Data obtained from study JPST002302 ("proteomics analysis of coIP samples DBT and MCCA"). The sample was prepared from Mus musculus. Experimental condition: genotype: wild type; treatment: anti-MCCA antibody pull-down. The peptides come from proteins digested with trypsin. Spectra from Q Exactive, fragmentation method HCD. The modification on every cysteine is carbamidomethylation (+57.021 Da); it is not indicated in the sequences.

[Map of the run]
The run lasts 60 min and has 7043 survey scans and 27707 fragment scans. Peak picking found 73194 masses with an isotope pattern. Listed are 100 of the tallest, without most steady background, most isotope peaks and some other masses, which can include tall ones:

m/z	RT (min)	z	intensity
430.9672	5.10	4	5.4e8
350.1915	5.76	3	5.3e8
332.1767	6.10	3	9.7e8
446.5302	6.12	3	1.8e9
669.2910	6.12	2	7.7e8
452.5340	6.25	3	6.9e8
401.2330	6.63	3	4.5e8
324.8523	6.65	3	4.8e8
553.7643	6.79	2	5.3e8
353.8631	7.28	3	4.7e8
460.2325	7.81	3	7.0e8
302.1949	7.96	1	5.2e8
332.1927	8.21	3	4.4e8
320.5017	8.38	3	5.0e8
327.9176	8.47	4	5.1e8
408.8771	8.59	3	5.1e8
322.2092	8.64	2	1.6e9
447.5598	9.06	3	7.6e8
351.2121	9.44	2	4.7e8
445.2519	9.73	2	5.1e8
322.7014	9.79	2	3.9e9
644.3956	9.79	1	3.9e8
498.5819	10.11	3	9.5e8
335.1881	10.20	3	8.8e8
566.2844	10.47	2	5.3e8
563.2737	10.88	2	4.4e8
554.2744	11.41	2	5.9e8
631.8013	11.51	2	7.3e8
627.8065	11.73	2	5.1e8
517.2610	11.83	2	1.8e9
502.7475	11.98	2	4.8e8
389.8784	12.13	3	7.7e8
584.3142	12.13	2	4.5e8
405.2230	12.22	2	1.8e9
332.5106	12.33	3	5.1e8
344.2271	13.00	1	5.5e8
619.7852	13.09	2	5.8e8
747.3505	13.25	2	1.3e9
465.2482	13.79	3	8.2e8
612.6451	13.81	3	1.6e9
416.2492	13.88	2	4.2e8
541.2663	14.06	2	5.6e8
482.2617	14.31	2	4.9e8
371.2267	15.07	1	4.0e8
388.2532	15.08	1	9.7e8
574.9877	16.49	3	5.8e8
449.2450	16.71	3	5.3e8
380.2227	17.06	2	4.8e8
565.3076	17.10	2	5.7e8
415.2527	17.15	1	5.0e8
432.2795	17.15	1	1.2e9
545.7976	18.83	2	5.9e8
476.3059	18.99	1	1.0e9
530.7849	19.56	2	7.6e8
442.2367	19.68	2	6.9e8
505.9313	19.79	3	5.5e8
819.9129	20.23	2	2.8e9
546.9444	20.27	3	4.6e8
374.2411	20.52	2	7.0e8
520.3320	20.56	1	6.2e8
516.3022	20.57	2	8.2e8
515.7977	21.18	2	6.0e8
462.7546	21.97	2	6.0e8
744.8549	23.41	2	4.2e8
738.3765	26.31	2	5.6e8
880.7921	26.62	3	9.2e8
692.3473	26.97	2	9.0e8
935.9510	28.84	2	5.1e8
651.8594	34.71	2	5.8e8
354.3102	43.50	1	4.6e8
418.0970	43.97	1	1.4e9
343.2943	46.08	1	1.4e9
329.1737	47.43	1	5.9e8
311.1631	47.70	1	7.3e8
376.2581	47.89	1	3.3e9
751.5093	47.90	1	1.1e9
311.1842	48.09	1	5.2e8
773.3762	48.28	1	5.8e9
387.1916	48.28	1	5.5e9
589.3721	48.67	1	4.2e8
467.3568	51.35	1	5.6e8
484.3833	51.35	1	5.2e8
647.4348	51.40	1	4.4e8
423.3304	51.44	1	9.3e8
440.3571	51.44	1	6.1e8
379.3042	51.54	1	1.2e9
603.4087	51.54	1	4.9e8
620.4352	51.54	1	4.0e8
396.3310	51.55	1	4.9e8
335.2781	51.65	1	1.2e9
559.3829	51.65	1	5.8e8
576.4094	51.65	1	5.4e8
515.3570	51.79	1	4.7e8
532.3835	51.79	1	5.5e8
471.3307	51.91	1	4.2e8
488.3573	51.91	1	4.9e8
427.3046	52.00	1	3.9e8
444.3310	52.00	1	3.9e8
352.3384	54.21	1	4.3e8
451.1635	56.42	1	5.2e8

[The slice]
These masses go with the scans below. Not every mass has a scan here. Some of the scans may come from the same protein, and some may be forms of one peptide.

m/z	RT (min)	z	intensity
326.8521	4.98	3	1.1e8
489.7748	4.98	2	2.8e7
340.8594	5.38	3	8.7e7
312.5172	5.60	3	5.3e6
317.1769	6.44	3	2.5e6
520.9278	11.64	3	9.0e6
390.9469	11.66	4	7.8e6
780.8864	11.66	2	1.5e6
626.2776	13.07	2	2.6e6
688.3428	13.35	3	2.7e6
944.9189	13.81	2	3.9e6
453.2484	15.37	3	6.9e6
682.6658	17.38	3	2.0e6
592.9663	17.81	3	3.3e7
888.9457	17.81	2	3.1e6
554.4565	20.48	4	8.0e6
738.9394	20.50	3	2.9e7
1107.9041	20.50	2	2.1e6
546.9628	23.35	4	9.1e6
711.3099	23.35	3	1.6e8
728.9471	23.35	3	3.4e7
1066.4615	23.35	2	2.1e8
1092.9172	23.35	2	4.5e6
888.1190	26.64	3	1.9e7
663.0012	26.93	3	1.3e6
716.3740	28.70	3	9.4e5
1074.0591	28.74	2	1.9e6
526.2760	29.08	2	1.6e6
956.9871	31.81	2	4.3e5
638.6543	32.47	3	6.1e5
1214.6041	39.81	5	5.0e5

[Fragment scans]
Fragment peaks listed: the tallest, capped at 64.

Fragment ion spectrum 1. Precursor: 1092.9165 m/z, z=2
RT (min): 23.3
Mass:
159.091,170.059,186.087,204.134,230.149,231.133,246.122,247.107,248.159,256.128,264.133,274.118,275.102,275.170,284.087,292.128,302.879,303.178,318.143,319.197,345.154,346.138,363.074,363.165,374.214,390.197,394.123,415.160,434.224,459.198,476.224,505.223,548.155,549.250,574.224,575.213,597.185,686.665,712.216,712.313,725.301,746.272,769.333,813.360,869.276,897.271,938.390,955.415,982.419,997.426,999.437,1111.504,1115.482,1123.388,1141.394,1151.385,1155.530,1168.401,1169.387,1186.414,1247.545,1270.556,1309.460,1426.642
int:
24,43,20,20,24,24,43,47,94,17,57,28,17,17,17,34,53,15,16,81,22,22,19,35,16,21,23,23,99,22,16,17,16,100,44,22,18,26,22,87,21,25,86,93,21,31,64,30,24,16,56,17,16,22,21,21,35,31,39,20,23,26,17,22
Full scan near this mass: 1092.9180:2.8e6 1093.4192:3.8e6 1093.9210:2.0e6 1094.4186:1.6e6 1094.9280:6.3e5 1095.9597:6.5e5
Annotation:
248.159: y2 +TK
319.197: y3 +A
434.224: y4 +D
549.250: y5 +D
712.313: y6 +Y
813.360: y7 +T
999.437: y8 +W
1155.530: y10 +GV
1270.556: y11 +D
1426.642: y13 +GV
292.128: b2 +QY
363.165: b3 +A
230.149: y2-H2O
231.133: y2-NH3
982.419: y8-NH3
274.118: b2-H2O
275.102: b2-NH3
345.154: b3-H2O
346.138: b3-NH3
459.198: b4-H2O
897.271: b8-H2O
264.133: a2
186.087: internal AN
394.123: internal YDD
159.091: immonium W
Putative peptide: QYANDNGVDGVWTYDDATK, carrying an iron(III) ion in place of three protons (+52.911 Da) at an undetermined site
How sure: fairly confident

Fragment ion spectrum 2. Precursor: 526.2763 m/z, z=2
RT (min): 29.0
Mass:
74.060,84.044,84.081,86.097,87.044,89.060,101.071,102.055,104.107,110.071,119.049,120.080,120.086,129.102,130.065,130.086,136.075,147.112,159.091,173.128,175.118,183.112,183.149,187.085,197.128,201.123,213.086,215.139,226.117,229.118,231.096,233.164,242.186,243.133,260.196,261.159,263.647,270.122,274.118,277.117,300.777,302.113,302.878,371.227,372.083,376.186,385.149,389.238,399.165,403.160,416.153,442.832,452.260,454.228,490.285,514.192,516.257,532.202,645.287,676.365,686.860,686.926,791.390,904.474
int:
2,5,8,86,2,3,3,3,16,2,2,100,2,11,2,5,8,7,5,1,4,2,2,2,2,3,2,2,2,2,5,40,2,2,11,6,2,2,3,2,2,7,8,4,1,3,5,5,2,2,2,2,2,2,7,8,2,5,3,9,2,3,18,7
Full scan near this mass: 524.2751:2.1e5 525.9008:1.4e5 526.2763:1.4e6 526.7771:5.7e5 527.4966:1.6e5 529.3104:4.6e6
Annotation:
147.112: y1 +K
260.196: y2 +L
389.238: y3 +E
490.285: y4 +T
676.365: y5 +W
791.390: y6 +D
904.474: y7 +L
261.159: b2 +FL
376.186: b3 +D
129.102: y1-H2O
130.086: y1-NH3
242.186: y2-H2O
371.227: y3-H2O
233.164: a2
201.123: internal LD-CO
213.086: internal TE-H2O
215.139: internal EL-CO
229.118: internal LD
231.096: internal TE
243.133: internal EL
274.118: internal DW-CO
302.113: internal DW
385.149: internal DWT-H2O
403.160: internal DWT
532.202: internal DWTE
74.060: immonium T
84.044: immonium E-H2O
84.081: immonium K-NH3
86.097: immonium L/I
102.055: immonium E
120.080: immonium F
159.091: immonium W
Putative peptide: FLDWTELK
How sure: confident

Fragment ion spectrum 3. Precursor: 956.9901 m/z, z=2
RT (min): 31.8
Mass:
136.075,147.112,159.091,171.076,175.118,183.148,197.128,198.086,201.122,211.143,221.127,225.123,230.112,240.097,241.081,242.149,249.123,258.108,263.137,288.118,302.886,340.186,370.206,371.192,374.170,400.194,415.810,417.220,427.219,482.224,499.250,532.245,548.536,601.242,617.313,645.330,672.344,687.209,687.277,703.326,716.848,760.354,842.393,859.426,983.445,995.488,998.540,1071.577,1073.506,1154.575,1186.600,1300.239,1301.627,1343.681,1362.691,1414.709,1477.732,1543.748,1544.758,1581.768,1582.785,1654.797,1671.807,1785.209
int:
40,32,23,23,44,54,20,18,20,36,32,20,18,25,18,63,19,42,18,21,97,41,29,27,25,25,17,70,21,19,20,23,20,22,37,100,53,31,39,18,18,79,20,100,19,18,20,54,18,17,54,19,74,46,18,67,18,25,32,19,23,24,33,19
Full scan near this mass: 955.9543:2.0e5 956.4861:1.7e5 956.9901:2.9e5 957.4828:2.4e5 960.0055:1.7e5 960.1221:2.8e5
Annotation:
175.118: y1 +R
417.220: y3 +NQ
532.245: y4 +D
645.330: y5 +L
760.354: y6 +D
859.426: y7 +V
1071.577: y9 +LV
1186.600: y10 +D
1301.627: y11 +D
1414.709: y12 +L
1543.748: y13 +E
1671.807: y14 +Q
242.149: b2 +LQ
370.206: b3 +Q
499.250: b4 +E
842.393: b7 +LDD
400.194: y3-NH3
1654.797: y14-NH3
225.123: b2-NH3
482.224: b4-NH3
230.112: internal QE-CO
240.097: internal QE-H2O
258.108: internal QE
371.192: internal QEL
1544.758: y13 M+1
Putative peptide: LQQELDDLVVDLDNQR
How sure: fairly confident

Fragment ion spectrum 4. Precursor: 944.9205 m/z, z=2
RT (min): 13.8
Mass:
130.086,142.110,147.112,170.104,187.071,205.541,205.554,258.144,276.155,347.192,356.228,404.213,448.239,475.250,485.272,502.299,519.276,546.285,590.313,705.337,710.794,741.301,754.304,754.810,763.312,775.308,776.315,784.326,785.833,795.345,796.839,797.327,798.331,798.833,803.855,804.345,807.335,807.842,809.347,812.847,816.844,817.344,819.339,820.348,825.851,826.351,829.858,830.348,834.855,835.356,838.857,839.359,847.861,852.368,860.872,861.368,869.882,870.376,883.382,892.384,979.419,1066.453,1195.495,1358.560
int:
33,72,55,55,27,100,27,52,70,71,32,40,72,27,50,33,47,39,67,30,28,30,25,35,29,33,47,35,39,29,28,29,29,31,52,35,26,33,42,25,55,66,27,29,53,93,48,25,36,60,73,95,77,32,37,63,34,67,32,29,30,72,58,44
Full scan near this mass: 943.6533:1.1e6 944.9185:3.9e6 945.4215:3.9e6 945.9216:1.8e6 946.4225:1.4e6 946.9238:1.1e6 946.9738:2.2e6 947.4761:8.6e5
Annotation:
147.112: y1 +K
276.155: y2 +E
347.192: y3 +A
448.239: y4 +T
519.276: y5 +A
590.313: y6 +A
705.337: y7 +D
130.086: y1-NH3
258.144: y2-H2O
763.312: b15-NH3 2+
798.833: b16-NH3 2+
Putative peptide: TLKGETTTEAVDAATAEK plus an iron(III) ion in place of three protons (+52.911 Da), site not determined
How sure: tentative

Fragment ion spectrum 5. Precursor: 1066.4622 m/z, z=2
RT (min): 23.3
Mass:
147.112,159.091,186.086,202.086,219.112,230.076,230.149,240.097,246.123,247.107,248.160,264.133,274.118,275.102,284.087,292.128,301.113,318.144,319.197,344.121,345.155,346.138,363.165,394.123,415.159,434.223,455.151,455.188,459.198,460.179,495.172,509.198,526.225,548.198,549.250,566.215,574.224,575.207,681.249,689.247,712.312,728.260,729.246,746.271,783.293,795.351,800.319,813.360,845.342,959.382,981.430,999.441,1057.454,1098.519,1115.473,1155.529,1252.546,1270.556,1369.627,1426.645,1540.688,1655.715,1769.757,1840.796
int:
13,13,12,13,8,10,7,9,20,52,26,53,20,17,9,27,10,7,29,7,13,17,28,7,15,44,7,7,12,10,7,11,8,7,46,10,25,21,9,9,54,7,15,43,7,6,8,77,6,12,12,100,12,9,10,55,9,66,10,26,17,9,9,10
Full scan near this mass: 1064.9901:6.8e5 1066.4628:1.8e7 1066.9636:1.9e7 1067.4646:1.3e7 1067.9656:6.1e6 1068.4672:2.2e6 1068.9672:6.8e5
Relative to scan 1, the neutral mass is about 52.91 Da lighter. Recurring here: scan 1's y4, y5, y6, y7, y8, y10, y11 and y13.
Annotation:
147.112: y1 +K
248.160: y2 +T
319.197: y3 +A
434.223: y4 +D
549.250: y5 +D
712.312: y6 +Y
813.360: y7 +T
999.441: y8 +W
1155.529: y10 +GV
1270.556: y11 +D
1369.627: y12 +V
1426.645: y13 +G
1540.688: y14 +N
1655.715: y15 +D
1769.757: y16 +N
1840.796: y17 +A
292.128: b2 +QY
363.165: b3 +A
230.149: y2-H2O
795.351: y7-H2O
981.430: y8-H2O
1252.546: y11-H2O
274.118: b2-H2O
275.102: b2-NH3
345.155: b3-H2O
346.138: b3-NH3
459.198: b4-H2O
460.179: b4-NH3
574.224: b5-H2O
575.207: b5-NH3
689.247: b6-NH3
746.271: b7-NH3
845.342: b8-NH3
959.382: b9-H2O
1115.473: b11-H2O
264.133: a2
1057.454: prec-H2O 2+
186.086: internal AN
230.076: internal ND
301.113: internal AND
344.121: internal NDN
394.123: internal YDD
415.159: internal ANDN
495.172: internal TYDD
159.091: immonium W
Putative peptide: QYANDNGVDGVWTYDDATK
How sure: confident

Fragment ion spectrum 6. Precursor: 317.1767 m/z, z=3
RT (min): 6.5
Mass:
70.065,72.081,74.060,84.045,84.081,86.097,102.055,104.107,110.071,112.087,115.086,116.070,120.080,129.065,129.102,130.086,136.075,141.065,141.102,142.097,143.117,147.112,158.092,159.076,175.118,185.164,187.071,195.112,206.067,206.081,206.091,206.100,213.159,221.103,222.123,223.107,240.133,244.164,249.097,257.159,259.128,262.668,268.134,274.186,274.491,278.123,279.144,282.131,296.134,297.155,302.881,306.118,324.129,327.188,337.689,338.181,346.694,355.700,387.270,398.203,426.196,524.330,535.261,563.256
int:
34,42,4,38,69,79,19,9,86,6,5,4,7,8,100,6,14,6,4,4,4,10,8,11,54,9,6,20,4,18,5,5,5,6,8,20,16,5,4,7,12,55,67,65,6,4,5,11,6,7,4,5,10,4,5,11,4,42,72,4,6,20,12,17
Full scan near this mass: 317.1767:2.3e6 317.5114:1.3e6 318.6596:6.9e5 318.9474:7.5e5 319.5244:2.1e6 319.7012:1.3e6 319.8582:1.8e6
Annotation:
175.118: y1 +R
274.186: y2 +V
387.270: y3 +L
524.330: y4 +H
262.668: y4 2+
327.188: y5 2+ +E
355.700: y6 2+ +G
240.133: b2 +(pyro)-QK
297.155: b3 +G
426.196: b4 +E
563.256: b5 +H
282.131: b5 2+
158.092: y1-NH3
257.159: y2-NH3
346.694: y6-H2O 2+
222.123: b2-H2O
223.107: b2-NH3
279.144: b3-H2O
84.045: a1
398.203: a4
535.261: a5
159.076: internal GE-CO
185.164: internal LV-CO
187.071: internal GE
213.159: internal LV
306.118: internal GEH-H2O
324.129: internal GEH
72.081: immonium V
84.081: immonium K-NH3
86.097: immonium L/I
102.055: immonium E
110.071: immonium H
112.087: immonium R-NH3
Putative peptide: (pyro)-QKGEHLVR
How sure: confident

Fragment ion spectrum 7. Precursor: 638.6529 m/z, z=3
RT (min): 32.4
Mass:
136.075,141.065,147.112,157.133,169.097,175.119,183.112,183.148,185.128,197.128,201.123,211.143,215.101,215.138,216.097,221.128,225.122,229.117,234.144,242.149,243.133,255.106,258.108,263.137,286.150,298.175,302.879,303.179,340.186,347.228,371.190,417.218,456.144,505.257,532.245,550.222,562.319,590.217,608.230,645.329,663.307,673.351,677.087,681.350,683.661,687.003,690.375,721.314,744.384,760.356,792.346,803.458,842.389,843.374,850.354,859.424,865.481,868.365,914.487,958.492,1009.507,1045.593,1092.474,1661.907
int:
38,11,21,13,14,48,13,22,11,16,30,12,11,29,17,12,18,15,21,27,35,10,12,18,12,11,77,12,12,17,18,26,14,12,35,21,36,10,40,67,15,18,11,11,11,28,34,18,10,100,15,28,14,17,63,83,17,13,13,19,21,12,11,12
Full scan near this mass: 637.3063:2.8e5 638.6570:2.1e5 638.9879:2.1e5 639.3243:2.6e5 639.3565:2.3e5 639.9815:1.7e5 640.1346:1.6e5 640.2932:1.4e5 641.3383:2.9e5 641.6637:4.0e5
Relative to scan 3, the neutral mass is about 0.97 Da heavier. The peaks in common include that scan's b2, y1, y3, y4, y5, y6 and y7. Shifted by that mass: that scan's b7 to 843.374.
Annotation:
175.119: y1 +R
303.179: y2 +Q
417.218: y3 +N
532.245: y4 +D
645.329: y5 +L
760.356: y6 +D
859.424: y7 +V
958.492: y8 +V
242.149: b2 +LQ
371.190: b3 +Q(deam)
843.374: b7
286.150: y2-NH3
225.122: b2-NH3
Putative peptide: LQQ(deam)ELDDLVVDLDNQR
How sure: leaning
Other contenders: LQ(deam)QELDDLVVDLDNQR (doubtful)

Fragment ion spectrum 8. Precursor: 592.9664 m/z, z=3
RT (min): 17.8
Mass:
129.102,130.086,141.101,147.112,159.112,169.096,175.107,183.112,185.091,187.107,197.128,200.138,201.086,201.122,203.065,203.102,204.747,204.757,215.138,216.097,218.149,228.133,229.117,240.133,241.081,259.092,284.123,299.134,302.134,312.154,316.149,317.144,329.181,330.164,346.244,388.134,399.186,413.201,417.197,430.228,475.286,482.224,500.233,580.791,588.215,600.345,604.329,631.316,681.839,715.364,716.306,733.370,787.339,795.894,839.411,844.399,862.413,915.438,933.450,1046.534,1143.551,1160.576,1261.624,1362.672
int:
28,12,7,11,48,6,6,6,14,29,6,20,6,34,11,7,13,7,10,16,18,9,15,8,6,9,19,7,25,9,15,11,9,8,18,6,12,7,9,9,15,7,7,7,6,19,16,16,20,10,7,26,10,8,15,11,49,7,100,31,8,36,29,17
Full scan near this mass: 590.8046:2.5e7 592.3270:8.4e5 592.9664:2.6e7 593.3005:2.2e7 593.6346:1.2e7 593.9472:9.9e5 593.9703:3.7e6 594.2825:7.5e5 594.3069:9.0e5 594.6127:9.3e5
Annotation:
147.112: y1 +K
218.149: y2 +A
346.244: y3 +K
475.286: y4 +E
604.329: y5 +E
733.370: y6 +E
862.413: y7 +E
933.450: y8 +A
1046.534: y9 +L
1160.576: y10 +N
580.791: y10 2+
1261.624: y11 +T
631.316: y11 2+
1362.672: y12 +T
681.839: y12 2+
795.894: y14 2+ +DL
839.411: y15 2+ +S
187.107: b2 +VS
302.134: b3 +D
129.102: y1-H2O
130.086: y1-NH3
200.138: y2-H2O
201.122: y2-NH3
715.364: y6-H2O
844.399: y7-H2O
915.438: y8-H2O
1143.551: y10-NH3
169.096: b2-H2O
284.123: b3-H2O
159.112: a2
175.107: internal TT-CO
185.091: internal TT-H2O
197.128: internal LT-H2O
201.086: internal AE
203.065: internal SD
203.102: internal TT
215.138: internal LT
216.097: internal TN
228.133: internal NL
229.117: internal DL
241.081: internal EE-H2O
259.092: internal EE
299.134: internal TTN-H2O
312.154: internal DLT-H2O
316.149: internal SDL
317.144: internal TTN
329.181: internal TNL
330.164: internal DLT
388.134: internal EEE
417.197: internal SDLT
430.228: internal LTTN
Putative peptide: VSDLTTNLAEEEEKAK
How sure: confident

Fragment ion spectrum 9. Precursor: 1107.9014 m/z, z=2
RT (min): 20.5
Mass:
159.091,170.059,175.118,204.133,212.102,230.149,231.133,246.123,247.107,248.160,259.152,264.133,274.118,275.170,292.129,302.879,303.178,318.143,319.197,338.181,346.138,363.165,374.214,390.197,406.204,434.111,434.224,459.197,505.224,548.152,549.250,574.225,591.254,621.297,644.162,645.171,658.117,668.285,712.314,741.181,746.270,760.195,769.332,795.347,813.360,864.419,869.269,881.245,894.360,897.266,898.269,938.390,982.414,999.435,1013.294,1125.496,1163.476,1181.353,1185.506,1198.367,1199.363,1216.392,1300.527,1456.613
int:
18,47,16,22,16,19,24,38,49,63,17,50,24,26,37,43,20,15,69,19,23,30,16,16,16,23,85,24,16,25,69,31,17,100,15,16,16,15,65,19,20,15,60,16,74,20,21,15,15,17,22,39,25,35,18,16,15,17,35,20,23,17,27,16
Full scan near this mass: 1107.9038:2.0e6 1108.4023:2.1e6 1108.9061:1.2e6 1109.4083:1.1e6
Annotation:
248.160: y2 +TK
319.197: y3 +A
434.224: y4 +D
549.250: y5 +D
712.314: y6 +Y
813.360: y7 +T
999.435: y8 +W
1185.506: y10 +GE
1300.527: y11 +D
1456.613: y13 +GV
292.129: b2 +QY
363.165: b3 +A
230.149: y2-H2O
231.133: y2-NH3
795.347: y7-H2O
982.414: y8-NH3
274.118: b2-H2O
346.138: b3-NH3
459.197: b4-H2O
741.181: b6-H2O
897.266: b8-H2O
1198.367: b11-H2O
264.133: a2
159.091: immonium W
1199.363: b11-H2O M+1
Putative peptide: QYANDNGVDGEWTYDDATK with an iron(III) ion in place of three protons (+52.911 Da) (unlocalised)
How sure: fairly confident

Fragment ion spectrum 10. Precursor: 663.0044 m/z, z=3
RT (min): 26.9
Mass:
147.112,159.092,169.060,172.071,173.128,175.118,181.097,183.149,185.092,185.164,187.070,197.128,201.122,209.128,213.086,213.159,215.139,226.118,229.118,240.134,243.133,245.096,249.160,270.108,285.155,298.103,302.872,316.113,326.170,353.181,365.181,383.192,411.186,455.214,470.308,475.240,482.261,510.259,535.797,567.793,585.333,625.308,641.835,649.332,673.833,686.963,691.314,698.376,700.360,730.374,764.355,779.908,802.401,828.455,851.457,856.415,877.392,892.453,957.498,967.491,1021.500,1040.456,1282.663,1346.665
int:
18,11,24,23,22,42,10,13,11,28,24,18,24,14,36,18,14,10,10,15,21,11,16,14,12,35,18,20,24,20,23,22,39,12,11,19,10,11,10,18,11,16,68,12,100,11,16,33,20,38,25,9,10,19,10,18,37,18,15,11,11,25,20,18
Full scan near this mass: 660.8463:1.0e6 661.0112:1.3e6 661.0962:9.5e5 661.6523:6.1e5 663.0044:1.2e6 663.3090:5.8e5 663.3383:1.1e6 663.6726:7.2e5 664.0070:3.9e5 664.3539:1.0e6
Annotation:
175.118: y1 +R
649.332: y5
764.355: y6 +D
892.453: y7 +K
1021.500: y8 +E
567.793: y9 2+ +L
625.308: y10 2+ +D
1346.665: y11 +P
673.833: y11 2+
730.374: y12 2+ +L
779.908: y13 2+ +V
187.070: b2 +EG
316.113: b3 +E
470.308: y4-CH4SO
585.333: y5-CH4SO
700.360: y6-CH4SO
828.455: y7-CH4SO
957.498: y8-CH4SO
535.797: y9-CH4SO 2+
1282.663: y11-CH4SO
641.835: y11-CH4SO 2+
698.376: y12-CH4SO 2+
169.060: b2-H2O
298.103: b3-H2O
411.186: b4-H2O
510.259: b5-H2O
326.170: internal LPD
455.214: internal PDLE
Putative peptide: EGELVLPDLEKDDM(ox)IVR
How sure: confident
Likely also present: GNLYWTDWNR (2+, m/z 662.81): b2 172.071, b3 285.155, y3 475.240, y5 691.314, y6 877.392, y7 1040.456

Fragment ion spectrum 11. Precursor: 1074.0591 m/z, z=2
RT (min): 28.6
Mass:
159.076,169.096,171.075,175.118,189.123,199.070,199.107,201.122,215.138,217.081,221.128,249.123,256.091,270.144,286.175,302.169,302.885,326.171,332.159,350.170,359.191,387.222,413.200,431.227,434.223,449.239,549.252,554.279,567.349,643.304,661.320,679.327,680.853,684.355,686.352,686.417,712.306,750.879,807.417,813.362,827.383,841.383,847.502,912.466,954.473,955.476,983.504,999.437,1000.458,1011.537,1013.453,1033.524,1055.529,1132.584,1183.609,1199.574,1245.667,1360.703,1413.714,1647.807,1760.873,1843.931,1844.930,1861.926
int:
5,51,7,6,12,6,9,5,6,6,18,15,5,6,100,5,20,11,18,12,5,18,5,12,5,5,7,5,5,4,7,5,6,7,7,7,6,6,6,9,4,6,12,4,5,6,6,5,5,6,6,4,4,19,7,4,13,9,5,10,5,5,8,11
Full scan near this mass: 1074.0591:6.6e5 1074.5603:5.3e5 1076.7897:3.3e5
Annotation:
189.123: y2 +AV
286.175: y3 +P
387.222: y4 +T
249.123: b2 +TF
350.170: b3 +T
449.239: b4 +V
679.327: b6 +TE
807.417: b7 +K
1033.524: b9 +PE
1132.584: b10 +V
1245.667: b11 +I
1360.703: b12 +D
680.853: b12 2+
1647.807: b15 +ASE
1760.873: b16 +L
1861.926: b17 +T
332.159: b3-H2O
431.227: b4-H2O
661.320: b6-H2O
1413.714: b13-H2O
750.879: b14-H2O 2+
1843.931: b17-H2O
1844.930: b17-NH3
221.128: a2
159.076: internal AS
169.096: internal PA
199.070: internal SE-H2O
199.107: internal TP
201.122: internal TV
215.138: internal LT
217.081: internal SE
270.144: internal TPA
302.169: internal TVT
326.171: internal PEV
359.191: internal TEK
554.279: internal PEVID
Putative peptide: TFTVTEKPEVIDASELTPAV
How sure: confident

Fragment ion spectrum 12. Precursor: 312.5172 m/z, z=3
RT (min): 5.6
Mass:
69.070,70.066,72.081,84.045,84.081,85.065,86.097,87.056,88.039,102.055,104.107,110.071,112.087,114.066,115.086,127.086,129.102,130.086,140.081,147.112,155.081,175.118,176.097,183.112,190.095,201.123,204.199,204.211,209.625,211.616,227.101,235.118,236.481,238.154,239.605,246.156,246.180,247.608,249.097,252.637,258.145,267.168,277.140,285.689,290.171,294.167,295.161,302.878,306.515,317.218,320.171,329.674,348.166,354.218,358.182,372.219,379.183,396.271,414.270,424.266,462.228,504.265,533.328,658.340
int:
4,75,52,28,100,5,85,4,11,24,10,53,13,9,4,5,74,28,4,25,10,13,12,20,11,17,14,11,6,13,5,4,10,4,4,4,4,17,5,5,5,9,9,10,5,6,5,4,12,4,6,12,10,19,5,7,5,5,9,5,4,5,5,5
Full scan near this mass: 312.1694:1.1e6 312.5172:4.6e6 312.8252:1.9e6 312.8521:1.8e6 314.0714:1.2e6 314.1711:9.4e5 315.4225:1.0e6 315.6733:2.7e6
Annotation:
147.112: y1 +K
317.218: y3 +GL
414.270: y4 +P
285.689: y5 2+ +R
354.218: y6 2+ +H
236.481: y6 3+
129.102: y1-H2O
130.086: y1-NH3
348.166: b3-H2O
504.265: b4-H2O
252.637: b4-H2O 2+
658.340: b6-H2O
329.674: b6-H2O 2+
102.055: a1
201.123: a2
306.515: prec-H2O 3+
127.086: internal PG-CO
155.081: internal PG
294.167: internal HR
424.266: internal RPGL
70.066: immonium P
72.081: immonium V
84.045: immonium E-H2O
84.081: immonium K-NH3
86.097: immonium L/I
110.071: immonium H
112.087: immonium R-NH3
Putative peptide: EVHRPGLK
How sure: confident

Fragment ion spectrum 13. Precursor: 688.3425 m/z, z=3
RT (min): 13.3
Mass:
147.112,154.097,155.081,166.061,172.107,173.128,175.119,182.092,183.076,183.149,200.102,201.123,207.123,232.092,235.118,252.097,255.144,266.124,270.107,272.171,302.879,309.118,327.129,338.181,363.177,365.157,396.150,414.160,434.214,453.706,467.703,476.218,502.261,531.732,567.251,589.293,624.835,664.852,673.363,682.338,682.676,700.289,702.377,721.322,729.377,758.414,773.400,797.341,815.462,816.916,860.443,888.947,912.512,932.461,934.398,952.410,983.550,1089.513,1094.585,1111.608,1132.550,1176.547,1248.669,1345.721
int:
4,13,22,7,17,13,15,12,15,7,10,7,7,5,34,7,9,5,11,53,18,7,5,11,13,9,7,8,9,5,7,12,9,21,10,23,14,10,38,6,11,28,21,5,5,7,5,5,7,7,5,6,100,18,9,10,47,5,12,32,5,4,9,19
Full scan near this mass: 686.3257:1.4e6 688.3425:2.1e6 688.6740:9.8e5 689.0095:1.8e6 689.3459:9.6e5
Annotation:
175.119: y1 +R
272.171: y2 +P
502.261: y4 +TE
589.293: y5 +S
702.377: y6 +L
815.462: y7 +L
912.512: y8 +P
983.550: y9 +A
1111.608: y10 +Q
1248.669: y11 +H
624.835: y11 2+
1345.721: y12 +P
673.363: y12 2+
773.400: y14 2+ +AE
816.916: y15 2+ +S
860.443: y16 2+ +S
888.947: y17 2+ +G
932.461: y18 2+ +S
200.102: b2 +QA
952.410: b10
255.144: y2-NH3
1094.585: y10-NH3
664.852: y12-NH3 2+
729.377: y13-NH3 2+
182.092: b2-H2O
183.076: b2-NH3
270.107: b3-NH3
327.129: b4-NH3
414.160: b5-NH3
700.289: b8-H2O
797.341: b9-H2O
934.398: b10-H2O
467.703: b10-H2O 2+
531.732: b11-H2O 2+
567.251: b12-H2O 2+
172.107: a2
682.338: prec-H2O 3+
173.128: internal LS-CO
201.123: internal LS
207.123: internal PH-CO
232.092: internal SGS
235.118: internal PH
266.124: internal HQ
363.177: internal PHQ
434.214: internal PHQA
682.676: prec-H2O 3+ M+1
Putative peptide: QASGSSAEPHQAPLLSTEPR
How sure: confident

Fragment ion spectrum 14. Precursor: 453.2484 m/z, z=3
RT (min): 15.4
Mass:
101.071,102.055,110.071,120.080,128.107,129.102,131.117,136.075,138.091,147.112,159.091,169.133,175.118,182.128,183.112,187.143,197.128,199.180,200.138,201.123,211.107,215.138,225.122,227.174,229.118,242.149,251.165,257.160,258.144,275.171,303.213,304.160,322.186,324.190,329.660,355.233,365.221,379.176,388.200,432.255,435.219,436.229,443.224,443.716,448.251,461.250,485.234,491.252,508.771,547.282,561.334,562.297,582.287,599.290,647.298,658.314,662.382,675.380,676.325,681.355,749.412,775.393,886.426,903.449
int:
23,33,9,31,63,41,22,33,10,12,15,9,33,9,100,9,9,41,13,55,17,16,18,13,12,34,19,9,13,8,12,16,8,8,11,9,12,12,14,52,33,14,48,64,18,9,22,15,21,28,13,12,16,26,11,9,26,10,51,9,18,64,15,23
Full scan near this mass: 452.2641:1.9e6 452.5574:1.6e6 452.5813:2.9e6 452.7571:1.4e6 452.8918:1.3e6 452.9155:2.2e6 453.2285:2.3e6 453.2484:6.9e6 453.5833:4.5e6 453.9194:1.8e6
Annotation:
147.112: y1 +K
303.213: y2 +R
432.255: y3 +E
547.282: y4 +D
676.325: y5 +E
775.393: y6 +V
388.200: y6 2+
903.449: y7 +Q
508.771: y8 2+ +L
229.118: b2 +EV
129.102: y1-H2O
658.314: y5-H2O
329.660: y5-H2O 2+
886.426: y7-NH3
443.224: y7-H2O 2+
443.716: y7-NH3 2+
211.107: b2-H2O
324.190: b3-H2O
102.055: a1
201.123: a2
355.233: internal LLQ
101.071: immonium Q
Putative peptide: EVLLQVEDERK
How sure: confident

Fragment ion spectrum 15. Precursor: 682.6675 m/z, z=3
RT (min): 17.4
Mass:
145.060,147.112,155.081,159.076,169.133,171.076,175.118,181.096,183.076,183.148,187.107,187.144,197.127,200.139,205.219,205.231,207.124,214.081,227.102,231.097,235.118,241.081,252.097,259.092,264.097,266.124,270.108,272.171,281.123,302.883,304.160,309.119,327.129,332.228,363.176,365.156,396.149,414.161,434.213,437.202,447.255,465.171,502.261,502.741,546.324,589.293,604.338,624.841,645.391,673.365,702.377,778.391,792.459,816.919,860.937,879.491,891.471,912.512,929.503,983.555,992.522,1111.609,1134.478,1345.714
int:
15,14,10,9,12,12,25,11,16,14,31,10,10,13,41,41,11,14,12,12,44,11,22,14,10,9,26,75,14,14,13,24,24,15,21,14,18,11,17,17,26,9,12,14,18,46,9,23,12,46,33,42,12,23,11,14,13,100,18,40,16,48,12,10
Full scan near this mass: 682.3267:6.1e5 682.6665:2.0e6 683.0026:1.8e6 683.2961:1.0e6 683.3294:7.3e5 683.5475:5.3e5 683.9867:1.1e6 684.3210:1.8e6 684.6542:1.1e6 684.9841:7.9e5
Against scan 13, the neutral mass is about 17.03 Da lighter. Shared peaks include that scan's y6, y8, y9, y10, y11 2+, y12, y12 2+ and y15 2+. Moved by the same mass: that scan's b2 to 183.076.
Annotation:
175.118: y1 +R
272.171: y2 +P
502.261: y4 +TE
589.293: y5 +S
702.377: y6 +L
912.512: y8 +PL
983.555: y9 +A
1111.609: y10 +Q
624.841: y11 2+ +H
1345.714: y12 +P
673.365: y12 2+
816.919: y15 2+ +SAE
183.076: b2 +(pyro)-QA
270.108: b3 +S
327.129: b4 +G
414.161: b5 +S
1134.478: b12
252.097: b3-H2O
309.119: b4-H2O
396.149: b5-H2O
155.081: a2
145.060: internal SG
159.076: internal AS
207.124: internal PH-CO
227.102: internal EP
231.097: internal TE
235.118: internal PH
266.124: internal HQ
363.176: internal PHQ
434.213: internal PHQA
Putative peptide: (pyro)-QASGSSAEPHQAPLLSTEPR
How sure: confident
Likely also present: DVTKEDQGEYSFVVDGKK (3+, m/z 682.00): y1 147.112, y3 332.228, y4 447.255, y5 546.324, y6 645.391, y7 792.459, y8 879.491

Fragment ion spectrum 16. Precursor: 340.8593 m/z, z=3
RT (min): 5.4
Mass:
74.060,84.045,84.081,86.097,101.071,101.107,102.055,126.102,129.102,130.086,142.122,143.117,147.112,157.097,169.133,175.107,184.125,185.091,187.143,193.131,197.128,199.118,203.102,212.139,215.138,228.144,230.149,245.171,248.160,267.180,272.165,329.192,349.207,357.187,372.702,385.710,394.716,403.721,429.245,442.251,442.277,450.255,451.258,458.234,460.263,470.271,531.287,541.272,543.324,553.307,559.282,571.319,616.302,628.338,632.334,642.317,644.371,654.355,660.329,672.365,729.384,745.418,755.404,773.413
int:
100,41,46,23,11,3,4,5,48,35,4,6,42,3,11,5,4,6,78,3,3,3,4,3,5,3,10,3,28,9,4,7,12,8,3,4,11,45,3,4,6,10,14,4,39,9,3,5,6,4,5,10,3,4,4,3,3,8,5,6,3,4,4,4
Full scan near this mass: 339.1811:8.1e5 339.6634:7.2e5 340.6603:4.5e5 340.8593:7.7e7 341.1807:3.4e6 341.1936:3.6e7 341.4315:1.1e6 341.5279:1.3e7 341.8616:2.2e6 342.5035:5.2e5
Annotation: -
Putative peptide: no confident match

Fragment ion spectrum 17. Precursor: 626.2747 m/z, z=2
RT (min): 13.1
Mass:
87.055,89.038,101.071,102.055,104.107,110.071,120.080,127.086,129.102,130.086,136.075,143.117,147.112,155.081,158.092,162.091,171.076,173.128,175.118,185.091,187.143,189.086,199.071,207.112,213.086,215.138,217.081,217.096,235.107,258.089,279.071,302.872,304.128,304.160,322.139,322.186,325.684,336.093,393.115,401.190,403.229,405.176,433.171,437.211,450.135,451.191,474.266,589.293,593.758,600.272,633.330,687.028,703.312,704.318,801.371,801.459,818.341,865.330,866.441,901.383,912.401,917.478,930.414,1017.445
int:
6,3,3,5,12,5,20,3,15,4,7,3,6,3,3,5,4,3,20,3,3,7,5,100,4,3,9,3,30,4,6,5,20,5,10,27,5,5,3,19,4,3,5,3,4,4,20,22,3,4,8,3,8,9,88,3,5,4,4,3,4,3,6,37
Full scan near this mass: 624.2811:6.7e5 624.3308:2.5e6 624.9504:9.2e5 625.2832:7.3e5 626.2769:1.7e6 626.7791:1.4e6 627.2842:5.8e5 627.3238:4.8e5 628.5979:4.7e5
Annotation:
175.118: y1 +R
304.160: y2 +E
403.229: y3 +V
474.266: y4 +A
589.293: y5 +D
704.318: y6 +D
801.371: y7 +P
401.190: y7 2+
930.414: y8 +E
1017.445: y9 +S
235.107: b2 +SF
322.139: b3 +S
158.092: y1-NH3
912.401: y8-H2O
217.096: b2-H2O
304.128: b3-H2O
433.171: b4-H2O
207.112: a2
185.091: internal PD-CO
189.086: internal SE-CO
199.071: internal SE-H2O
213.086: internal PD
217.081: internal SE
102.055: immonium E
120.080: immonium F
Putative peptide: SFSEPDDAVER
How sure: confident

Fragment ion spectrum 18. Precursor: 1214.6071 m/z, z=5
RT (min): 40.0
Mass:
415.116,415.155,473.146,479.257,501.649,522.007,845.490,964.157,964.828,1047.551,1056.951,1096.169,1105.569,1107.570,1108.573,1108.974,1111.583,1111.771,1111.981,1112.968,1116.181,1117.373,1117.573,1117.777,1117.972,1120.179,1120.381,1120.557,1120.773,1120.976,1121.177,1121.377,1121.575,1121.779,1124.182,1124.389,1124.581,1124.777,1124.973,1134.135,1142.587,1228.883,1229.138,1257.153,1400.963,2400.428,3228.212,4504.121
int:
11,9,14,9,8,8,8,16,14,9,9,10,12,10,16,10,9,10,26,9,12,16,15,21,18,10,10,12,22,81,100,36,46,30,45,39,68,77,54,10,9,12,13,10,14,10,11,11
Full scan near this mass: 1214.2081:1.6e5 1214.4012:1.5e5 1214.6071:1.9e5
Annotation: -
Putative peptide: no reliable match

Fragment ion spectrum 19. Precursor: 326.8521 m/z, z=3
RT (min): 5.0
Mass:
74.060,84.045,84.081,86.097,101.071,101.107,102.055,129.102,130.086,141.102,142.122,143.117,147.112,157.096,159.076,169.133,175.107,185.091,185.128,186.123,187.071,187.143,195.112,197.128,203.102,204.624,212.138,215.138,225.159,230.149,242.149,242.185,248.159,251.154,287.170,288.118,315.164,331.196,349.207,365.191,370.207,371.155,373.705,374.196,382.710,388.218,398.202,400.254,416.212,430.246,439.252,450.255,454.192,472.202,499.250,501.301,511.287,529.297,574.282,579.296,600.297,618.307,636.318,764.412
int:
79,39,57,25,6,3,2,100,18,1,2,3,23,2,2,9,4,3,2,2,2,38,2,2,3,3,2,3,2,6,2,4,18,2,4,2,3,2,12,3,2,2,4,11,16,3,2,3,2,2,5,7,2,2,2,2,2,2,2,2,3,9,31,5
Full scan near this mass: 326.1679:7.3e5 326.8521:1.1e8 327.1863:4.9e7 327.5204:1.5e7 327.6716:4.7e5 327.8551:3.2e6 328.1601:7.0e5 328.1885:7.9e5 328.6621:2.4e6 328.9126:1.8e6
Annotation:
147.112: y1 +K
74.060: y1 2+
248.159: y2 +T
349.207: y3 +T
175.107: y3 2+
450.255: y4 +T
579.296: y5 +E
636.318: y6 +G
764.412: y7 +K
382.710: y7 2+
439.252: y8 2+ +L
215.138: b2 +TL
400.254: b4 +KG
529.297: b5 +E
129.102: y1-H2O
130.086: y1-NH3
230.149: y2-H2O
331.196: y3-H2O
618.307: y6-H2O
373.705: y7-H2O 2+
374.196: y7-NH3 2+
430.246: y8-H2O 2+
197.128: b2-H2O
511.287: b5-H2O
187.143: a2
501.301: a5
159.076: internal GE-CO
185.091: internal TT-H2O
186.123: internal KG
187.071: internal GE
203.102: internal TT
242.185: internal LK
288.118: internal GET
315.164: internal KGE
416.212: internal KGET
84.045: immonium E-H2O
84.081: immonium K-NH3
86.097: immonium L/I
101.107: immonium K
102.055: immonium E
Putative peptide: TLKGETTTK
How sure: confident

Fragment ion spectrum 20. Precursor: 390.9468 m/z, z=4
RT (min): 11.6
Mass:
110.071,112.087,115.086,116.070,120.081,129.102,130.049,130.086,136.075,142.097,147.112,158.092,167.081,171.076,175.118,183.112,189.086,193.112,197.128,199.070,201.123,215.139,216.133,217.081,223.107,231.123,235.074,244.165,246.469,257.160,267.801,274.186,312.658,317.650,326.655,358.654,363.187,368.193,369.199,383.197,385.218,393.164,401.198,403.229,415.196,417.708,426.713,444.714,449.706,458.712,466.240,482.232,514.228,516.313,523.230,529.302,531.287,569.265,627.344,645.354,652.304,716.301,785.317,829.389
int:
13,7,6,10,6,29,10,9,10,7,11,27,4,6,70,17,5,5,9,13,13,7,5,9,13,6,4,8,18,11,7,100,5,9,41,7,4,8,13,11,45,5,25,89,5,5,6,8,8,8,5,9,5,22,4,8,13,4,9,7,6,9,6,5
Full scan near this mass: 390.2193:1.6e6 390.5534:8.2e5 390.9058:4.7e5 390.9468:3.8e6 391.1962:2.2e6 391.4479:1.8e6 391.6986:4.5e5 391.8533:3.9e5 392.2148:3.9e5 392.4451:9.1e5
Annotation:
175.118: y1 +R
274.186: y2 +V
403.229: y3 +E
516.313: y4 +L
645.354: y5 +E
216.133: b2 +SK
482.232: b4 +HE
569.265: b5 +S
716.301: b6 +M(ox)
358.654: b6 2+
829.389: b7 +I
415.196: b7 2+
458.712: b8 2+ +S
523.230: b9 2+ +E
158.092: y1-NH3
257.160: y2-NH3
385.218: y3-H2O
193.112: y3-H2O 2+
627.344: y5-H2O
652.304: b6-CH4SO
449.706: b8-H2O 2+
514.228: b9-H2O 2+
183.112: internal IS-H2O
189.086: internal ES-CO
199.070: internal ES-H2O
201.123: internal IS
217.081: internal ES
235.074: internal SM(ox)
110.071: immonium H
112.087: immonium R-NH3
Putative peptide: SKHESM(ox)ISELEVR
How sure: confident

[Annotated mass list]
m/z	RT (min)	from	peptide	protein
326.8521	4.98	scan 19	TLKGETTTK	spg of Streptococcus sp., a contaminant
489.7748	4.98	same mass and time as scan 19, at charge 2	TLKGETTTK	spg of Streptococcus sp., a contaminant
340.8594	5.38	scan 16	unknown	-
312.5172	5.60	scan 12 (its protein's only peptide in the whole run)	EVHRPGLK	Rpl3l (rests on one peptide)
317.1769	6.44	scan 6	(pyro)-QKGEHLVR	Svil
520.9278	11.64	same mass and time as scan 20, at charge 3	SKHESM(ox)ISELEVR	Myh11
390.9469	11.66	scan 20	SKHESM(ox)ISELEVR	Myh11
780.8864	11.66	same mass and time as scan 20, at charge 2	SKHESM(ox)ISELEVR	Myh11
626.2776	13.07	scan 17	SFSEPDDAVER	Lmo7
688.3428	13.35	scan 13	QASGSSAEPHQAPLLSTEPR	Lmo7
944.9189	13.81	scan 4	TLKGETTTEAVDAATAEK, carrying an iron(III) ion in place of three protons (+52.911 Da) at an undetermined site (only a guess)	spg of Streptococcus sp., a contaminant, if the peptide is right
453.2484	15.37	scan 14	EVLLQVEDERK	Myh11
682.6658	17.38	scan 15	(pyro)-QASGSSAEPHQAPLLSTEPR	Lmo7
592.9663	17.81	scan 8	VSDLTTNLAEEEEKAK	Myh11
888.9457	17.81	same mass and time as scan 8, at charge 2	VSDLTTNLAEEEEKAK	Myh11
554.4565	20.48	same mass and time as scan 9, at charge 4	QYANDNGVDGEWTYDDATK, carrying an iron(III) ion in place of three protons (+52.911 Da) at an undetermined site	spg of Streptococcus sp., a contaminant
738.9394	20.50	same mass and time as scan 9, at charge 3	QYANDNGVDGEWTYDDATK + an iron(III) ion in place of three protons (+52.911 Da) (site open)	spg of Streptococcus sp., a contaminant
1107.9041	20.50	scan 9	QYANDNGVDGEWTYDDATK plus an iron(III) ion in place of three protons (+52.911 Da), site not determined	spg of Streptococcus sp., a contaminant
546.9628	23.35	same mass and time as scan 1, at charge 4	QYANDNGVDGVWTYDDATK and an iron(III) ion in place of three protons (+52.911 Da), position not fixed by the fragments	spg of Streptococcus sp., a contaminant
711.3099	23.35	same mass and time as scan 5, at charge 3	QYANDNGVDGVWTYDDATK	spg of Streptococcus sp., a contaminant
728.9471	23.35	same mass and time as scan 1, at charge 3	QYANDNGVDGVWTYDDATK + an iron(III) ion in place of three protons (+52.911 Da) (site open)	spg of Streptococcus sp., a contaminant
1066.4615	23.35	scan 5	QYANDNGVDGVWTYDDATK	spg of Streptococcus sp., a contaminant
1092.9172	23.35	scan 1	QYANDNGVDGVWTYDDATK and an iron(III) ion in place of three protons (+52.911 Da), position not fixed by the fragments	spg of Streptococcus sp., a contaminant
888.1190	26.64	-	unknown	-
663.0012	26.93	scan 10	EGELVLPDLEKDDM(ox)IVR	Lmo7
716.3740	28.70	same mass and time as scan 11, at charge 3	TFTVTEKPEVIDASELTPAV	spg of Streptococcus sp., a contaminant
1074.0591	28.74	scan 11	TFTVTEKPEVIDASELTPAV	spg of Streptococcus sp., a contaminant
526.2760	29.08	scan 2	FLDWTELK	Svil
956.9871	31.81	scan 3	LQQELDDLVVDLDNQR	Myh11
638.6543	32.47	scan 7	LQQ(deam)ELDDLVVDLDNQR (site uncertain)	Myh11
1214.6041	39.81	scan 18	unknown	-

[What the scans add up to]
- Scans 1, 5, 9, 11 and 19: 4 peptides of Immunoglobulin G-binding protein G (spg, P06654, Streptococcus sp.), a common contaminant. These scans cover residues 258-296, 307-315 and 328-346 of its 448 residues. Scan 4 may belong here too.
- Scans 2 and 6: 2 peptides of Supervillin (Svil, Q8K4L3). These scans cover residues 1635-1642 and 1753-1760 of its 2170 residues.
- Scans 3, 7, 8, 14 and 20: 4 peptides of Myosin-11 (Myh11, O08638). These scans cover residues 1008-1023, 1030-1042, 1425-1440 and 1853-1863 of its 1972 residues.
- Scans 10, 13, 15 and 17: 3 peptides of LIM domain only 7 (Lmo7, A0AAQ4VMW3). These scans cover residues 486-496, 504-520 and 829-848 of its 1713 residues.